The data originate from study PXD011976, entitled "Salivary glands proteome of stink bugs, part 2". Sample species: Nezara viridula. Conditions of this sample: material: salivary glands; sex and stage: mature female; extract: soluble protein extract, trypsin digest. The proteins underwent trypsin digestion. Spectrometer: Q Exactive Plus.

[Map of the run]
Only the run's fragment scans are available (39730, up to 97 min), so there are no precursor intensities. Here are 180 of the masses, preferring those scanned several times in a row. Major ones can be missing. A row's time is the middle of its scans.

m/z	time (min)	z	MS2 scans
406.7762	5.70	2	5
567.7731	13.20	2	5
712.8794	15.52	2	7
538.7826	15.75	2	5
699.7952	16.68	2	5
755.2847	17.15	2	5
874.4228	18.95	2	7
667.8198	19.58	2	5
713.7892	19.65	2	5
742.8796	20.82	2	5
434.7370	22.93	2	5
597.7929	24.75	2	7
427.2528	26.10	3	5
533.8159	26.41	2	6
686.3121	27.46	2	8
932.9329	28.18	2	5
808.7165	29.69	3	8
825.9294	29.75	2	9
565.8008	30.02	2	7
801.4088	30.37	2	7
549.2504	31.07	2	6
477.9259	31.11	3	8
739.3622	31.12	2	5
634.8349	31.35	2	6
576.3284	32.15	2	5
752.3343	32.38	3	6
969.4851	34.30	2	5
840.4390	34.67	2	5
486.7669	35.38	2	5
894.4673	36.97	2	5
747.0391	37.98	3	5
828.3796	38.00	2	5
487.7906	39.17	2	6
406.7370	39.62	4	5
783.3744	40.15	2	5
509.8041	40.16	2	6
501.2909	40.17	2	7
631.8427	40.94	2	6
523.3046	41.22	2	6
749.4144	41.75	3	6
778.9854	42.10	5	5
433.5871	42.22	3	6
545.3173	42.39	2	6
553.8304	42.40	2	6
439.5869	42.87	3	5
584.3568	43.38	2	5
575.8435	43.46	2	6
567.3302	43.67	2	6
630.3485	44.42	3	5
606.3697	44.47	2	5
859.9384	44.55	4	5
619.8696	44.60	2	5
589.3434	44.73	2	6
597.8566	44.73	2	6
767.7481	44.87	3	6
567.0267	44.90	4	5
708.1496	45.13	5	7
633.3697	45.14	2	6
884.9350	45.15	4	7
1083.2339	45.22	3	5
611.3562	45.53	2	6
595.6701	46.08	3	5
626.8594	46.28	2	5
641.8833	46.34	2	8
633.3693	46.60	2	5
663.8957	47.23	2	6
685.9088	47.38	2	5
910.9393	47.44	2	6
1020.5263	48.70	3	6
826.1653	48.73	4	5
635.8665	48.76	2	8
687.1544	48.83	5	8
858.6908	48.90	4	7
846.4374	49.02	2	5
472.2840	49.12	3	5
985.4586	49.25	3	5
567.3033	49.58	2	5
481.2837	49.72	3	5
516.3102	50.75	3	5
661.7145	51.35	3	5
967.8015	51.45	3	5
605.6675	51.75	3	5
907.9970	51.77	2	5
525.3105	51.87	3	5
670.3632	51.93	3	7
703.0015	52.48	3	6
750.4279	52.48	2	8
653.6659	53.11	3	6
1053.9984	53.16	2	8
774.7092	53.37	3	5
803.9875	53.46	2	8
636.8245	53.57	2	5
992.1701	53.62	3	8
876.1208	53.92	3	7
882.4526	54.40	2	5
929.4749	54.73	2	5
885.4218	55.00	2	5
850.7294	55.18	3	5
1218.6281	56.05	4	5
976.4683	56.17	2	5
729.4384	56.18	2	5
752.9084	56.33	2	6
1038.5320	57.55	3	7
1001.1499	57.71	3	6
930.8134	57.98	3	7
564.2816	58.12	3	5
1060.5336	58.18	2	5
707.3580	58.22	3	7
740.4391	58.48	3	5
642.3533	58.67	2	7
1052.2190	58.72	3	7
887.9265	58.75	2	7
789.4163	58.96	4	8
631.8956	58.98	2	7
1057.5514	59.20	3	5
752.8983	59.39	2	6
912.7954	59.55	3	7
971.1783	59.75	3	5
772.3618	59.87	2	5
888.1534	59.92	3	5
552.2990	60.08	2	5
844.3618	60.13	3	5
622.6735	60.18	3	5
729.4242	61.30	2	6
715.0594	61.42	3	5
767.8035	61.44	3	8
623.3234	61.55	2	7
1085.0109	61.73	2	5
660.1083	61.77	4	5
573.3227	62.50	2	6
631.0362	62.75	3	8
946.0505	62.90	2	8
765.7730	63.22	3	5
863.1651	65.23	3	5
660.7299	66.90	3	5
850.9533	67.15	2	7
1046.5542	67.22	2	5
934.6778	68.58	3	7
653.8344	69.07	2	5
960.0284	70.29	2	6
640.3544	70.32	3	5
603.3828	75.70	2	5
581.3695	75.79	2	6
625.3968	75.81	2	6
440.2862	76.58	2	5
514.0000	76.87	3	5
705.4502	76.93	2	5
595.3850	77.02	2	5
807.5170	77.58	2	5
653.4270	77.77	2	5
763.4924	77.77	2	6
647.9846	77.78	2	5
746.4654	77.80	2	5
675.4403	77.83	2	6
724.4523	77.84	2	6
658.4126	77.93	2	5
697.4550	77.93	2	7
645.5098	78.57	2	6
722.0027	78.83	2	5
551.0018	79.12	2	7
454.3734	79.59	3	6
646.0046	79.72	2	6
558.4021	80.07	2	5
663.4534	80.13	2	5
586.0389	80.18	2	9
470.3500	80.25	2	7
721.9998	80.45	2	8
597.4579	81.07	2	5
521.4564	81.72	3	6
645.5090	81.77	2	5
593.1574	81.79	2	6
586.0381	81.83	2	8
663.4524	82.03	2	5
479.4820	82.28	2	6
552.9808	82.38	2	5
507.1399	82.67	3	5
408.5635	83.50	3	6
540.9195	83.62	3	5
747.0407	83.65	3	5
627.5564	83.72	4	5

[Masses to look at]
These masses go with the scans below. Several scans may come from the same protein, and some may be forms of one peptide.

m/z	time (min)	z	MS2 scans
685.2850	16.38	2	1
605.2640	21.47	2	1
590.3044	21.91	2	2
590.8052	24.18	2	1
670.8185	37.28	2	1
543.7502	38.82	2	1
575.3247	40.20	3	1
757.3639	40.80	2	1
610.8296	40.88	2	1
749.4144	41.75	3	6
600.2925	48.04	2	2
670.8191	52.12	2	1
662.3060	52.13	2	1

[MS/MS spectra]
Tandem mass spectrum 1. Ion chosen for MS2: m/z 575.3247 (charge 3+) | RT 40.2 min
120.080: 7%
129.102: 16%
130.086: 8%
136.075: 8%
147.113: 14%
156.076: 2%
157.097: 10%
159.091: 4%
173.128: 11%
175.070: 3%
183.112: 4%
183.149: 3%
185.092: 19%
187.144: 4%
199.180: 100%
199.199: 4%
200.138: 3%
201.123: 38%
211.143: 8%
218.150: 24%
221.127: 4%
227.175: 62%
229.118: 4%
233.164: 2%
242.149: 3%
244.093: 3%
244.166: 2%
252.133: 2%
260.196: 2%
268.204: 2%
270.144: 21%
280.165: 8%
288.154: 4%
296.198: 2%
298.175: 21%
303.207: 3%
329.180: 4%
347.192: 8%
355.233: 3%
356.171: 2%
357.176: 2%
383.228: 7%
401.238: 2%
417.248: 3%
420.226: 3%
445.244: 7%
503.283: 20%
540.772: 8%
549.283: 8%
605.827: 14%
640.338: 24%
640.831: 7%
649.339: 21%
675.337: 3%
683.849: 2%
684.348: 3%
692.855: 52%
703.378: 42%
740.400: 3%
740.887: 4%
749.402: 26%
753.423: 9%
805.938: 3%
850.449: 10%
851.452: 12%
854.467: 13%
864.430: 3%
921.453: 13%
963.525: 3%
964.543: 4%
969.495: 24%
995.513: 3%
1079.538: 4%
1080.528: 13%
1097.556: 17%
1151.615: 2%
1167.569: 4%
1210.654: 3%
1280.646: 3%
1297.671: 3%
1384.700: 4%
Fragment assignments: 147.113 is y1 +K, 218.150 is y2 +A, 347.192 is y3 +E, 503.283 is y5 +GV, 640.338 is y6 +H, 753.423 is y7 +L, 854.467 is y8 +T, 969.495 is y9 +D, 1097.556 is y10 +Q, 549.283 is y10(2+), 1210.654 is y11 +L, 605.827 is y11(2+), 1297.671 is y12 +S, 649.339 is y12(2+), 1384.700 is y13 +S, 692.855 is y13(2+), 749.402 is y14(2+) +I, 805.938 is y15(2+) +L, 227.175 is b2 +IL, 129.102 is y1-H2O, 130.086 is y1-NH3, 200.138 is y2-H2O, 201.123 is y2-NH3, 329.180 is y3-H2O, 1079.538 is y10-H2O, 1080.528 is y10-NH3, 540.772 is y10-NH3(2+), 1280.646 is y12-NH3, 640.831 is y12-NH3(2+), 683.849 is y13-H2O(2+), 684.348 is y13-NH3(2+), 740.400 is y14-H2O(2+), 740.887 is y14-NH3(2+), 199.180 is a2, 157.097 is GV internal, 175.070 is SS internal, 229.118 is VE internal, 242.149 is LQ internal, 244.093 is QD internal, 270.144 is ISS-H2O internal, 288.154 is ISS internal, 357.176 is LQD internal, 401.238 is LISS internal
Ranked matches:
1) ILISSLQDTLHGVEAK [99%]

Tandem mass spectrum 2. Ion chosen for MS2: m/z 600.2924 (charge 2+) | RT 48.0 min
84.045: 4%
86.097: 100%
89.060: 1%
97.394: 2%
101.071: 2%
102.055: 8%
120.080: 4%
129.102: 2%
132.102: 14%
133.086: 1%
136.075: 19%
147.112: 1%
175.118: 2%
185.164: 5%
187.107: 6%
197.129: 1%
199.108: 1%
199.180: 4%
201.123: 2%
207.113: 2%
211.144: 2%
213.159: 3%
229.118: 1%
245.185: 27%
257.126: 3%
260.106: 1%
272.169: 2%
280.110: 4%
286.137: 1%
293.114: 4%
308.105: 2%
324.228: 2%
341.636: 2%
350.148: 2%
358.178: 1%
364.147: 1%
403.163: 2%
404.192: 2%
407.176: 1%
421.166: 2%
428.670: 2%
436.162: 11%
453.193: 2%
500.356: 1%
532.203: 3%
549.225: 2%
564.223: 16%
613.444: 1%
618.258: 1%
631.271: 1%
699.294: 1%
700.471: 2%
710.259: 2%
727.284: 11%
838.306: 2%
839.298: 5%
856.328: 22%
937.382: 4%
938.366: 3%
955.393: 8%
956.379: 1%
Fragment assignments: 132.102 is y1 +I, 245.185 is y2 +L, 308.105 is b2 +C[Carbamidomethyl]F, 436.162 is b3 +Q, 564.223 is b4 +Q, 727.284 is b5 +Y, 856.328 is b6 +E, 955.393 is b7 +V, 710.259 is b5-NH3, 839.298 is b6-NH3, 937.382 is b7-H2O, 938.366 is b7-NH3, 280.110 is a2, 699.294 is a5, 185.164 is VL-CO internal, 201.123 is EV-CO internal, 213.159 is VL internal, 229.118 is EV internal, 257.126 is QQ internal, 293.114 is YE internal, 404.192 is FQQ internal, 549.225 is QQYE internal, 84.045 is Imm-E-H2O, 86.097 is Imm-L/I, 101.071 is Imm-Q, 102.055 is Imm-E, 120.080 is Imm-F, 136.075 is Imm-Y
Ranked matches:
1) C[Carbamidomethyl]FQQYEVLI [99%]

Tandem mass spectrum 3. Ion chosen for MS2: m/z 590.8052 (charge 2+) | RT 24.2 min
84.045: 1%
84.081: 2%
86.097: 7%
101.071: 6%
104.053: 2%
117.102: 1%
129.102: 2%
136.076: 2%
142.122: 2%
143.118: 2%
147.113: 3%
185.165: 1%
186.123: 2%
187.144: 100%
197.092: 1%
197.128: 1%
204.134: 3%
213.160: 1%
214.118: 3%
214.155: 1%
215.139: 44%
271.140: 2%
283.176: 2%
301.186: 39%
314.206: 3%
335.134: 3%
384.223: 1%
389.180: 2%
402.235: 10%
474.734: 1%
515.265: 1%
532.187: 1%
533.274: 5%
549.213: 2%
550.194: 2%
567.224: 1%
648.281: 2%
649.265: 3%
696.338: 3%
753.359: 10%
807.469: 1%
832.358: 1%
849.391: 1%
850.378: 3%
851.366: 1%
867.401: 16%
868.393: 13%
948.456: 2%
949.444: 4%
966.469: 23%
Fragment assignments: 147.113 is y1 +K, 204.134 is y2 +G, 301.186 is y3 +P, 402.235 is y4 +T, 533.274 is y5 +M, 696.338 is y6 +Y, 753.359 is y7 +G, 867.401 is y8 +N, 966.469 is y9 +V, 215.139 is b2 +TI, 314.206 is b3 +V, 129.102 is y1-H2O, 186.123 is y2-H2O, 283.176 is y3-H2O, 384.223 is y4-H2O, 515.265 is y5-H2O, 849.391 is y8-H2O, 850.378 is y8-NH3, 948.456 is y9-H2O, 949.444 is y9-NH3, 474.734 is y9-H2O(2+), 197.128 is b2-H2O, 187.144 is a2, 185.165 is IV-CO internal, 213.160 is IV internal, 214.118 is VN internal, 271.140 is VNG internal, 335.134 is NGY internal, 84.081 is Imm-K-NH3, 86.097 is Imm-L/I, 104.053 is Imm-M, 136.076 is Imm-Y
Ranked matches:
1) TIVNGYMTPGK [99%]

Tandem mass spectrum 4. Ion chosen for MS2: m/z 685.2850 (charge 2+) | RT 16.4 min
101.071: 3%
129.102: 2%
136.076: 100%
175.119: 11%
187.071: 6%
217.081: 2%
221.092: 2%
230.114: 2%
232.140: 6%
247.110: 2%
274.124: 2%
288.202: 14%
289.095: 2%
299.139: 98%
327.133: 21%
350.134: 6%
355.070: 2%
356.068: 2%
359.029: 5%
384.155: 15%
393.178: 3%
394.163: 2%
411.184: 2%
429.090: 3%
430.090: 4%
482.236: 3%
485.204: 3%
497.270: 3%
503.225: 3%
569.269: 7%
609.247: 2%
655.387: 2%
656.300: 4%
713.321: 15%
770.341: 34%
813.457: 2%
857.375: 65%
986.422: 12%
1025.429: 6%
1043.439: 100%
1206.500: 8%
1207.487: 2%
Fragment assignments: 175.119 is y1 +R, 232.140 is y2 +G, 482.236 is y4 +SY, 569.269 is y5 +S, 656.300 is y6 +S, 713.321 is y7 +G, 770.341 is y8 +G, 857.375 is y9 +S, 986.422 is y10 +E, 1043.439 is y11 +G, 1206.500 is y12 +Y, 327.133 is b2 +YY, 384.155 is b3 +G, 485.204 is y10-NH3(2+), 1025.429 is y11-H2O, 299.139 is a2, 187.071 is GE internal, 217.081 is ES internal, 221.092 is YG internal, 350.134 is YGE internal, 136.076 is Imm-Y
Ranked matches:
1) YYGESGGSSSYGR [99%]

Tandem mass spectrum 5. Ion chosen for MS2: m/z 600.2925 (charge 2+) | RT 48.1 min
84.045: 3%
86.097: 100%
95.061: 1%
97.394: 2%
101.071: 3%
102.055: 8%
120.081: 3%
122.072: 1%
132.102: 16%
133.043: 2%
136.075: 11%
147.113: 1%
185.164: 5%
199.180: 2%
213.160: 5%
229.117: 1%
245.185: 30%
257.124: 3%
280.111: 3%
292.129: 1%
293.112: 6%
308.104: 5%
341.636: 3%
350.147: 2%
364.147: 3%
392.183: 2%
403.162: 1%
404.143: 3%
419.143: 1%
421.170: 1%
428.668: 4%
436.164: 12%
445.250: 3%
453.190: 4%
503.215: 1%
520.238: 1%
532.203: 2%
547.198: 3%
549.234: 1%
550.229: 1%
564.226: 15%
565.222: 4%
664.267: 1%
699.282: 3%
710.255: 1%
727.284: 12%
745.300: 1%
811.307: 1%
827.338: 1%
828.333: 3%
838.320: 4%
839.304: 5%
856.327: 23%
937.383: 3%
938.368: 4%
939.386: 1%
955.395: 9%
Same precursor as scan 2 and at about the same time. Shared peaks include that scan's b2, b3, b4, b5, b6, b7, y1 and y2.
Fragment assignments: 132.102 is y1 +I, 245.185 is y2 +L, 308.104 is b2 +C[Carbamidomethyl]F, 436.164 is b3 +Q, 564.226 is b4 +Q, 727.284 is b5 +Y, 856.327 is b6 +E, 955.395 is b7 +V, 547.198 is b4-NH3, 710.255 is b5-NH3, 838.320 is b6-H2O, 839.304 is b6-NH3, 937.383 is b7-H2O, 938.368 is b7-NH3, 133.043 is a1, 280.111 is a2, 828.333 is a6, 185.164 is VL-CO internal, 213.160 is VL internal, 229.117 is EV internal, 257.124 is QQ internal, 292.129 is QY internal, 293.112 is YE internal, 392.183 is YEV internal, 403.162 is QYE-H2O internal, 421.170 is QYE internal, 520.238 is QYEV internal, 84.045 is Imm-E-H2O, 86.097 is Imm-L/I, 101.071 is Imm-Q, 102.055 is Imm-E, 120.081 is Imm-F, 136.075 is Imm-Y
Ranked matches:
1) C[Carbamidomethyl]FQQYEVLI [99%]

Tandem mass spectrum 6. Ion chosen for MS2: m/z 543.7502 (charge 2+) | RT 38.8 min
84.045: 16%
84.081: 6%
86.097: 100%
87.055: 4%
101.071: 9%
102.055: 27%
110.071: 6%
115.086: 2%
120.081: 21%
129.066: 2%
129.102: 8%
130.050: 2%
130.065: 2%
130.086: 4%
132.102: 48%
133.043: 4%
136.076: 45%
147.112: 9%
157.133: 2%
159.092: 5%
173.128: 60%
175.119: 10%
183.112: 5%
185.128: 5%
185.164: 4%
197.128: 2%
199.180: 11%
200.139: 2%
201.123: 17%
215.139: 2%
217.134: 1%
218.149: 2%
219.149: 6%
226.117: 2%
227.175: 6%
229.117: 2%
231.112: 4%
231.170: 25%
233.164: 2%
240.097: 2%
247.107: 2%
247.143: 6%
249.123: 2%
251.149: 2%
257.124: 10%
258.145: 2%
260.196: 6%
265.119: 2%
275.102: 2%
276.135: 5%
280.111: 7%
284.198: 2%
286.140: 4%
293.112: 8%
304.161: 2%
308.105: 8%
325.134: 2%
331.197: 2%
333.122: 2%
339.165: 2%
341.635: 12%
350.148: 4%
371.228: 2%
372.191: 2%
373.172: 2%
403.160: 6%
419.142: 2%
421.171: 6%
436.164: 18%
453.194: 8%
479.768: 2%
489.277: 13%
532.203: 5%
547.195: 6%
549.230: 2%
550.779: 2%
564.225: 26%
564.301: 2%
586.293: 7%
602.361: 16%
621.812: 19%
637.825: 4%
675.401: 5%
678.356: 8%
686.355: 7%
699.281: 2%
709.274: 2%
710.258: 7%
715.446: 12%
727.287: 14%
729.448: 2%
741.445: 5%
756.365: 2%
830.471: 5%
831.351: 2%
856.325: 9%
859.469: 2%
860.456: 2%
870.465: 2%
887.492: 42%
Against scan 2, the neutral mass is about 113.08 Da lighter. Shared peaks include that scan's b2, b3, b4, b5, b6 and y1.
Fragment assignments: 132.102 is y1 +L, 231.170 is y2 +V, 308.105 is b2 +C[Carbamidomethyl]F, 436.164 is b3 +Q, 564.225 is b4 +Q, 727.287 is b5 +Y, 856.325 is b6 +E, 419.142 is b3-NH3, 547.195 is b4-NH3, 709.274 is b5-H2O, 710.258 is b5-NH3, 133.043 is a1, 280.111 is a2, 403.160 is QYE-H2O internal, 421.171 is QYE internal, 549.230 is QQYE internal, 84.045 is Imm-E-H2O, 86.097 is Imm-L/I, 101.071 is Imm-Q, 102.055 is Imm-E, 120.081 is Imm-F, 136.076 is Imm-Y
Ranked matches:
1) C[Carbamidomethyl]FQQYEVL [98%]

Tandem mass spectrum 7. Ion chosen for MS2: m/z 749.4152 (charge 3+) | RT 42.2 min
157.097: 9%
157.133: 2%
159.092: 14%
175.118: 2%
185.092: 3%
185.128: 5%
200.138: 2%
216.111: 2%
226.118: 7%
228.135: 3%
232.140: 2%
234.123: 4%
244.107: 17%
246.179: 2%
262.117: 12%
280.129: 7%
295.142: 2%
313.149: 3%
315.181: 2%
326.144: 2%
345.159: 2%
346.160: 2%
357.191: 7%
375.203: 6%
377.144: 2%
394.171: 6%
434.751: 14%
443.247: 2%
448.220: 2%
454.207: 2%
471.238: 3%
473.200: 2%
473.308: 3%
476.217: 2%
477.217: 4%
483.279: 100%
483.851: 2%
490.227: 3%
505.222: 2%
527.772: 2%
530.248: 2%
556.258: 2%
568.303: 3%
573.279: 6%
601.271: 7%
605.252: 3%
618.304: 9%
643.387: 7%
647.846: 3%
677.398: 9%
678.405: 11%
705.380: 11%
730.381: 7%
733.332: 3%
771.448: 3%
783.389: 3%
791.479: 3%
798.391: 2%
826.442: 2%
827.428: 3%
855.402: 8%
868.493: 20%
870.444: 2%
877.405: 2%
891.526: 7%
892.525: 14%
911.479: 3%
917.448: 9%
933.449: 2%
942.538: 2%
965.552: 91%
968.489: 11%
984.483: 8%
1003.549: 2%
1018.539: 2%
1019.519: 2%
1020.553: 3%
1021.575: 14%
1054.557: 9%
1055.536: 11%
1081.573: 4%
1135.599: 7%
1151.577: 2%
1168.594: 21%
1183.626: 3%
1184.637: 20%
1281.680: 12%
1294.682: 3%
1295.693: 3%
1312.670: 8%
Fragment assignments: 175.118 is y1 +R, 232.140 is y2 +G, 643.387 is y6, 771.448 is y7 +Q, 868.493 is y8 +P, 434.751 is y8(2+), 965.552 is y9 +P, 483.279 is y9(2+), 185.128 is b2 +IA, 826.442 is b7, 1054.557 is b9 +LD, 1168.594 is b10 +N, 1281.680 is b11 +I, 1151.577 is b10-NH3, 157.133 is a2, 157.097 is VG internal, 200.138 is NI-CO internal, 226.118 is PQ internal, 228.135 is NI internal, 315.181 is WK internal, 556.258 is PTELD internal, 159.092 is Imm-W
Ranked matches:
1) IAWKPTELDNIPPQAIQVGR [99%]

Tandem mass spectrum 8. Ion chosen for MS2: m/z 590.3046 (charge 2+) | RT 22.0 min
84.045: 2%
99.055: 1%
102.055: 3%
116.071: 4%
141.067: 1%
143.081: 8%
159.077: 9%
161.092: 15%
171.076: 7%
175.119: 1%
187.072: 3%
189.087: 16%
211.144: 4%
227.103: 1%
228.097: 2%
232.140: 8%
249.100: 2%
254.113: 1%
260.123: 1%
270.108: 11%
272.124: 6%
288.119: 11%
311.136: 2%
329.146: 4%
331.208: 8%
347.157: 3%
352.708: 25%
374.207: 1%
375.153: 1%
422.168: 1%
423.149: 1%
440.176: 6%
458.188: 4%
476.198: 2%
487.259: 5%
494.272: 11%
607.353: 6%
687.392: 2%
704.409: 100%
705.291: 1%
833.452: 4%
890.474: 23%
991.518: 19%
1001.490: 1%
Fragment assignments: 175.119 is y1 +R, 232.140 is y2 +G, 331.208 is y3 +V, 494.272 is y4 +Y, 607.353 is y5 +L, 704.409 is y6 +P, 352.708 is y6(2+), 833.452 is y7 +E, 890.474 is y8 +G, 991.518 is y9 +T, 189.087 is b2 +TS, 347.157 is b4 +TG, 476.198 is b5 +E, 487.259 is y9-H2O(2+), 171.076 is b2-H2O, 272.124 is b3-H2O, 329.146 is b4-H2O, 458.188 is b5-H2O, 161.092 is a2, 141.067 is TG-H2O internal, 159.077 is TG internal, 187.072 is GE internal, 211.144 is PL internal, 227.103 is EP internal, 270.108 is TGE-H2O internal, 288.119 is TGE internal, 374.207 is PLY internal, 375.153 is STGE internal, 84.045 is Imm-E-H2O, 102.055 is Imm-E
Ranked matches:
1) TSTGEPLYVGR [99%]

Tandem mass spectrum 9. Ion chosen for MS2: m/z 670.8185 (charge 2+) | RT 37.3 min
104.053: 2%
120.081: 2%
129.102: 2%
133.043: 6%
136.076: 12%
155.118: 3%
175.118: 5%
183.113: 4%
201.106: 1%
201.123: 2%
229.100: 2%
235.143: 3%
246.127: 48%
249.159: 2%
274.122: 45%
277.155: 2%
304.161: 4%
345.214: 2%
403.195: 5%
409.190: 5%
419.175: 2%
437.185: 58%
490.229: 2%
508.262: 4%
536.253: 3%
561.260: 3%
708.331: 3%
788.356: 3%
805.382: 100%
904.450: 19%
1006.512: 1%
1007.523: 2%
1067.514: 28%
Fragment assignments: 175.118 is y1 +R, 304.161 is y2 +E, 490.229 is y4 +GE, 561.260 is y5 +A, 708.331 is y6 +F, 805.382 is y7 +P, 403.195 is y7(2+), 904.450 is y8 +V, 1067.514 is y9 +Y, 274.122 is b2 +C[Carbamidomethyl]L, 437.185 is b3 +Y, 536.253 is b4 +V, 788.356 is y7-NH3, 419.175 is b3-H2O, 133.043 is a1, 246.127 is a2, 409.190 is a3, 508.262 is a4, 249.159 is LY-CO internal, 277.155 is LY internal, 120.081 is Imm-F, 136.076 is Imm-Y
Ranked matches:
1) C[Carbamidomethyl]LYVPFAGEER [99%]

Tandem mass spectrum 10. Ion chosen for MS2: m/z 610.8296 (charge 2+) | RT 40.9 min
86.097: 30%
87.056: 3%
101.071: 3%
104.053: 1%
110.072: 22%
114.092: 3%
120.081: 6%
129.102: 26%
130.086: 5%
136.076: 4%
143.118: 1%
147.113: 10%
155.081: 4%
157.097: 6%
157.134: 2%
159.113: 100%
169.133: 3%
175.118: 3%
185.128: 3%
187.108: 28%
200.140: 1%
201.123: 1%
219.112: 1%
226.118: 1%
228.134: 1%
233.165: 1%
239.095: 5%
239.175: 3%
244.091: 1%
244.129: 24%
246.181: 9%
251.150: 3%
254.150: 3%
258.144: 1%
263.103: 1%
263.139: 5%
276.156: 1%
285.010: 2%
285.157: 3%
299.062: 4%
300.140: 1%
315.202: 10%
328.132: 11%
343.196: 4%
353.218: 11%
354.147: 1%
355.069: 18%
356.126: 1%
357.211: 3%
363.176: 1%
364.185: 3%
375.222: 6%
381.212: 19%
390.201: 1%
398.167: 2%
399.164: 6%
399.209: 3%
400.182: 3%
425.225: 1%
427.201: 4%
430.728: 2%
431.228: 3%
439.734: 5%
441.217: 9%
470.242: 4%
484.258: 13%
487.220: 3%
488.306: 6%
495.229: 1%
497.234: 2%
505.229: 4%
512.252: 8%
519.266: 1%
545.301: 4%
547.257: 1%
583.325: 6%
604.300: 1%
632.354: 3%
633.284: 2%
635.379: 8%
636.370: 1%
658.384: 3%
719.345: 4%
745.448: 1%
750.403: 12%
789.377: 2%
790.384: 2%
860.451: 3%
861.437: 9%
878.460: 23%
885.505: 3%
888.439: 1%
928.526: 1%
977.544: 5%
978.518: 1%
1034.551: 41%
Fragment assignments: 147.113 is y1 +K, 246.181 is y2 +V, 375.222 is y3 +E, 488.306 is y4 +L, 635.379 is y5 +F, 750.403 is y6 +D, 878.460 is y7 +Q, 439.734 is y7(2+), 1034.551 is y9 +GV, 187.108 is b2 +SV, 244.129 is b3 +G, 343.196 is b4 +V, 129.102 is y1-H2O, 130.086 is y1-NH3, 357.211 is y3-H2O, 860.451 is y7-H2O, 861.437 is y7-NH3, 430.728 is y7-H2O(2+), 226.118 is b3-H2O, 159.113 is a2, 315.202 is a4, 157.097 is VG internal, 200.140 is VQ-CO internal, 228.134 is VQ internal, 244.091 is QD internal, 263.103 is DF internal, 285.157 is GVQ internal, 390.201 is FLE internal, 400.182 is GVQD internal, 505.229 is DFLE internal, 86.097 is Imm-L/I, 101.071 is Imm-Q, 120.081 is Imm-F, 431.228 is y7-H2O(2+) M+1
Ranked matches:
1) SVGVQDFLEVK [99%]

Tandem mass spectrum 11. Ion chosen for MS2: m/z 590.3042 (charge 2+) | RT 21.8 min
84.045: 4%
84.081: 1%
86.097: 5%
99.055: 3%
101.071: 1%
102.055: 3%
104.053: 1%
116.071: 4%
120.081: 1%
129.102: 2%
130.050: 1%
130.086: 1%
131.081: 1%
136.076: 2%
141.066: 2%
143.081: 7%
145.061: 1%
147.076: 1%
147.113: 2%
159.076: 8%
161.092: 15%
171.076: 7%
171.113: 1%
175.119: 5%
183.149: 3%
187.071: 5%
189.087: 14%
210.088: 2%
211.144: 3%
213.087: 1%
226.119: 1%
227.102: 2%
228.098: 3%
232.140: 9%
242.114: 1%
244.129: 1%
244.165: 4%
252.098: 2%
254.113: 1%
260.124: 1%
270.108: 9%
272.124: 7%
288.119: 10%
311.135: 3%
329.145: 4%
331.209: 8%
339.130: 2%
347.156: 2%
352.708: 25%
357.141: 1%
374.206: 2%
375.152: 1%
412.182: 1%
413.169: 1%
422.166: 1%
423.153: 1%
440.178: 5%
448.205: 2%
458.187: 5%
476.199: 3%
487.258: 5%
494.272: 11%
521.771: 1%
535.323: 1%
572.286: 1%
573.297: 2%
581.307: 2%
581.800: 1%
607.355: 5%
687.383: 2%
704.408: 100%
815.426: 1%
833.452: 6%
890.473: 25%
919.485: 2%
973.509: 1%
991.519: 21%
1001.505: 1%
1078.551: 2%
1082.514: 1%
The same precursor as scan 8 and at about the same time. Recurring here: that scan's y3, y4, y5, y6, y6(2+), y7, y8 and y9.
Fragment assignments: 175.119 is y1 +R, 232.140 is y2 +G, 331.209 is y3 +V, 494.272 is y4 +Y, 607.355 is y5 +L, 704.408 is y6 +P, 352.708 is y6(2+), 833.452 is y7 +E, 890.473 is y8 +G, 991.519 is y9 +T, 1078.551 is y10 +S, 189.087 is b2 +TS, 347.156 is b4 +TG, 476.199 is b5 +E, 687.383 is y6-NH3, 973.509 is y9-H2O, 487.258 is y9-H2O(2+), 171.076 is b2-H2O, 272.124 is b3-H2O, 329.145 is b4-H2O, 458.187 is b5-H2O, 161.092 is a2, 448.205 is a5, 131.081 is TG-CO internal, 141.066 is TG-H2O internal, 159.076 is TG internal, 183.149 is PL-CO internal, 187.071 is GE internal, 211.144 is PL internal, 227.102 is EP internal, 270.108 is TGE-H2O internal, 288.119 is TGE internal, 374.206 is PLY internal, 375.152 is STGE internal, 84.045 is Imm-E-H2O, 86.097 is Imm-L/I, 102.055 is Imm-E, 136.076 is Imm-Y
Ranked matches:
1) TSTGEPLYVGR [99%]

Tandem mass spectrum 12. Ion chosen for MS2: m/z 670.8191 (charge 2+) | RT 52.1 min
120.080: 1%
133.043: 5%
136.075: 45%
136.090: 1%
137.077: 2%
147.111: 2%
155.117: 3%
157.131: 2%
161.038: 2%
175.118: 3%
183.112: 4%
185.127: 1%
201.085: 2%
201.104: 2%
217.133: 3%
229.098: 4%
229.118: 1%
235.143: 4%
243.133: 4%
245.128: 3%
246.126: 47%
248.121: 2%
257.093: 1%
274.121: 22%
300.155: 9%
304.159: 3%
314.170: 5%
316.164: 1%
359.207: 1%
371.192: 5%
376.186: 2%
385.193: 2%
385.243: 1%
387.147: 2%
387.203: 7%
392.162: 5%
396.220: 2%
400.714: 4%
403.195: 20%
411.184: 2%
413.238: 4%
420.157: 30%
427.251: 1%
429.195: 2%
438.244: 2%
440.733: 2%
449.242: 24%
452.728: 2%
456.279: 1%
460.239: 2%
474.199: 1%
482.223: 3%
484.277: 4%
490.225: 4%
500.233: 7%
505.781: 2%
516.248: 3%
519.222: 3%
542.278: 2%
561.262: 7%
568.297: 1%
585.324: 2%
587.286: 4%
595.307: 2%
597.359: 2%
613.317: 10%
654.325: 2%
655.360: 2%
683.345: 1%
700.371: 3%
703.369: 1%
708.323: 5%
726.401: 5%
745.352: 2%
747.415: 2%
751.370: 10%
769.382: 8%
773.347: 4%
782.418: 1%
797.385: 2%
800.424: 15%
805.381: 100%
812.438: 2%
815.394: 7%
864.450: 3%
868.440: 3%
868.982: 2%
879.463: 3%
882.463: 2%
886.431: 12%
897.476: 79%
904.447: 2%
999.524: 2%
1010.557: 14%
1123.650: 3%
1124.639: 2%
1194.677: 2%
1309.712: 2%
The same precursor as scan 9, but 15 min later. Shared peaks include that scan's y1, y2, y4, y5, y6, y7, y7(2+) and y8.
Fragment assignments: 175.118 is y1 +R, 304.159 is y2 +E, 490.225 is y4 +GE, 561.262 is y5 +A, 708.323 is y6 +F, 805.381 is y7 +P, 403.195 is y7(2+), 904.447 is y8 +V, 452.728 is y8(2+), 274.121 is b2 +C[Carbamidomethyl]L, 886.431 is y8-H2O, 133.043 is a1, 246.126 is a2, 217.133 is PF-CO internal, 245.128 is PF internal, 316.164 is PFA internal, 387.147 is AGEE internal, 120.080 is Imm-F, 136.075 is Imm-Y, 137.077 is Imm-Y M+1
Ranked matches:
1) C[Carbamidomethyl]LYVPFAGEER [99%]
Apparently also in the isolation window: C[Carbamidomethyl]LIEALDAILPPSRPTDK [z=3] - 147.111 is y1, 387.203 is b3, 460.239 is y4, 516.248 is b4, 587.286 is b5, 700.371 is b6, 703.369 is y6, 800.424 is y7, 815.394 is b7, 897.476 is y8, 1010.557 is y9, 1123.650 is y10, 1194.677 is y11, 1309.712 is y12

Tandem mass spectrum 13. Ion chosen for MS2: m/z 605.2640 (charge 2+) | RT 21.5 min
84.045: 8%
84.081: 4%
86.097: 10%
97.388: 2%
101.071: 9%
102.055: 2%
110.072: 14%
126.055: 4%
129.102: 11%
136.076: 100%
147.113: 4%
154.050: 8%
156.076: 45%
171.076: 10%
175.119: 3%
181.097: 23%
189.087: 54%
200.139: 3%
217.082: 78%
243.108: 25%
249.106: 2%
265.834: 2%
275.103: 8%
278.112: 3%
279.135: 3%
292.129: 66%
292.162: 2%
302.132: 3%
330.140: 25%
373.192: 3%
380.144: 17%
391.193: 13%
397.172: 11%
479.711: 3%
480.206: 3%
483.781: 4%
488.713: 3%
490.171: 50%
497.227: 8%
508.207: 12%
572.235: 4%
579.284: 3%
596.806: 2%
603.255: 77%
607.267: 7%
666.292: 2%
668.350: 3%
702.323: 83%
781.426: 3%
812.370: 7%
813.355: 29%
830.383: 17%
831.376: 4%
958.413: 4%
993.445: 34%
Fragment assignments: 156.076 is y1 +H, 243.108 is y2 +S, 330.140 is y3 +S, 490.171 is y4 +C[Carbamidomethyl], 603.255 is y5 +L, 302.132 is y5(2+), 702.323 is y6 +V, 830.383 is y7 +Q, 993.445 is y8 +Y, 497.227 is y8(2+), 217.082 is b2 +SE, 380.144 is b3 +Y, 508.207 is b4 +Q, 607.267 is b5 +V, 812.370 is y7-H2O, 813.355 is y7-NH3, 488.713 is y8-NH3(2+), 189.087 is a2, 480.206 is a4, 292.129 is YQ internal, 373.192 is VLC[Carbamidomethyl] internal, 84.045 is Imm-E-H2O, 86.097 is Imm-L/I, 101.071 is Imm-Q, 102.055 is Imm-E, 110.072 is Imm-H, 136.076 is Imm-Y
Ranked matches:
1) SEYQVLC[Carbamidomethyl]SSH [99%]

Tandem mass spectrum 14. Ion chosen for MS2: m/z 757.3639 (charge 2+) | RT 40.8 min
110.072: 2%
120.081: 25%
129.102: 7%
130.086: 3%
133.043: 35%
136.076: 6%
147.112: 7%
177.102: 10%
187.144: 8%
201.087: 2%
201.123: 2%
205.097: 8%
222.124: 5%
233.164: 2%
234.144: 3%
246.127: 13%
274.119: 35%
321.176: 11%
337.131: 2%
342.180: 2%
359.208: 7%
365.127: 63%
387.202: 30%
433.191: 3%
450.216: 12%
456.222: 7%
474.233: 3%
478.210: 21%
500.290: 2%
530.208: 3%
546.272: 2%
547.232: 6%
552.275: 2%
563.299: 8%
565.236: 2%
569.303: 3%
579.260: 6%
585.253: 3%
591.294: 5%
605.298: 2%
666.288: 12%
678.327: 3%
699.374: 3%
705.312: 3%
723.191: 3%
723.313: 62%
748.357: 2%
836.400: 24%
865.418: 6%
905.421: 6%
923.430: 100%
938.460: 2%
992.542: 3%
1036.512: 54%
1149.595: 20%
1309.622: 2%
Fragment assignments: 147.112 is y1 +K, 234.144 is y2 +S, 321.176 is y3 +S, 450.216 is y4 +E, 579.260 is y5 +E, 666.288 is y6 +S, 723.313 is y7 +G, 836.400 is y8 +L, 923.430 is y9 +S, 1036.512 is y10 +I, 1149.595 is y11 +L, 1309.622 is y12 +C[Carbamidomethyl], 205.097 is b2 +GF, 365.127 is b3 +C[Carbamidomethyl], 478.210 is b4 +L, 591.294 is b5 +I, 678.327 is b6 +S, 129.102 is y1-H2O, 130.086 is y1-NH3, 433.191 is y4-NH3, 905.421 is y9-H2O, 177.102 is a2, 337.131 is a3, 563.299 is a5, 748.357 is precursor-H2O(2+), 201.123 is IS internal, 246.127 is C[Carbamidomethyl]L-CO internal, 274.119 is C[Carbamidomethyl]L internal, 387.202 is C[Carbamidomethyl]LI internal, 474.233 is C[Carbamidomethyl]LIS internal, 120.081 is Imm-F, 133.043 is Imm-C(cam)
Ranked matches:
1) GFC[Carbamidomethyl]LISLGSEESSK [99%]

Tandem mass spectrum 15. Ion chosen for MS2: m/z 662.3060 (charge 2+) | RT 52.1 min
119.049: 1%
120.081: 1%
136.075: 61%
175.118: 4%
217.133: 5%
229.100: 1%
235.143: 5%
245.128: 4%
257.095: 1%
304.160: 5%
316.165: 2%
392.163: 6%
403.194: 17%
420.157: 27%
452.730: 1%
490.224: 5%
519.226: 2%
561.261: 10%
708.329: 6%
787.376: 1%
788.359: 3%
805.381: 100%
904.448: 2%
Against scan 9, the neutral mass is about 17.02 Da lighter. The peaks in common include scan 9's y1, y2, y4, y5, y6, y7, y7(2+) and y8. Shifted by that mass: scan 9's b2 to 257.095, b3 to 420.157, b4 to 519.226.
Fragment assignments: 175.118 is y1 +R, 304.160 is y2 +E, 490.224 is y4 +GE, 561.261 is y5 +A, 708.329 is y6 +F, 805.381 is y7 +P, 403.194 is y7(2+), 904.448 is y8 +V, 452.730 is y8(2+), 257.095 is b2 +C[Pyro-carbamidomethyl]L, 420.157 is b3 +Y, 519.226 is b4 +V, 787.376 is y7-H2O, 788.359 is y7-NH3, 229.100 is a2, 392.163 is a3, 217.133 is PF-CO internal, 245.128 is PF internal, 316.165 is PFA internal, 120.081 is Imm-F, 136.075 is Imm-Y
Ranked matches:
1) C[Pyro-carbamidomethyl]LYVPFAGEER [75%]

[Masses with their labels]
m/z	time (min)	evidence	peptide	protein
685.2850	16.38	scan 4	YYGESGGSSSYGR	Cleavage and polyadenylation specificity factor subunit 6 (A0A9P0HDR0)
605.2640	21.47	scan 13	SEYQVLC[Carbamidomethyl]SSH	Uncharacterized protein (A0A9P0HK59)
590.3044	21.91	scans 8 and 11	TSTGEPLYVGR	Uncharacterized protein (A0A9P0HK59)
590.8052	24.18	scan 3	TIVNGYMTPGK	Uncharacterized protein (A0A9P0HK59)
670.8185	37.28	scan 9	C[Carbamidomethyl]LYVPFAGEER	Uncharacterized protein (A0A9P0HK59)
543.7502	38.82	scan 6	C[Carbamidomethyl]FQQYEVL	Uncharacterized protein (A0A9P0HK59)
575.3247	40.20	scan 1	ILISSLQDTLHGVEAK	Cleavage and polyadenylation specificity factor subunit 6 (A0A9P0HDR0)
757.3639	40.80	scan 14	GFC[Carbamidomethyl]LISLGSEESSK	Cleavage and polyadenylation specificity factor subunit 6 (A0A9P0HDR0)
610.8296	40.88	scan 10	SVGVQDFLEVK	Cleavage and polyadenylation specificity factor subunit 6 (A0A9P0HDR0)
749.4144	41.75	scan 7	IAWKPTELDNIPPQAIQVGR	Uncharacterized protein (A0A9P0HK59)
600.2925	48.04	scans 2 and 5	C[Carbamidomethyl]FQQYEVLI	Uncharacterized protein (A0A9P0HK59)
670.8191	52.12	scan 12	C[Carbamidomethyl]LYVPFAGEER	Uncharacterized protein (A0A9P0HK59)
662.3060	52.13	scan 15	C[Pyro-carbamidomethyl]LYVPFAGEER (uncertain)	Uncharacterized protein (A0A9P0HK59), if the peptide is right

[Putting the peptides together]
- Scans 1, 4, 10 and 14: 4 peptides of Cleavage and polyadenylation specificity factor subunit 6 (NEZAVI_LOCUS9208, A0A9P0HDR0). These scans cover residues 87-97, 109-122, 438-453 and 488-500 of its 562 residues.
- Scans 2, 3, 5, 6, 7, 8, 9, 11, 12 and 13: 7 peptides of Uncharacterized protein (NEZAVI_LOCUS11863, A0A9P0HK59). These scans cover residues 78-129 and 136-155 of its 157 residues. Scan 15 may belong here too.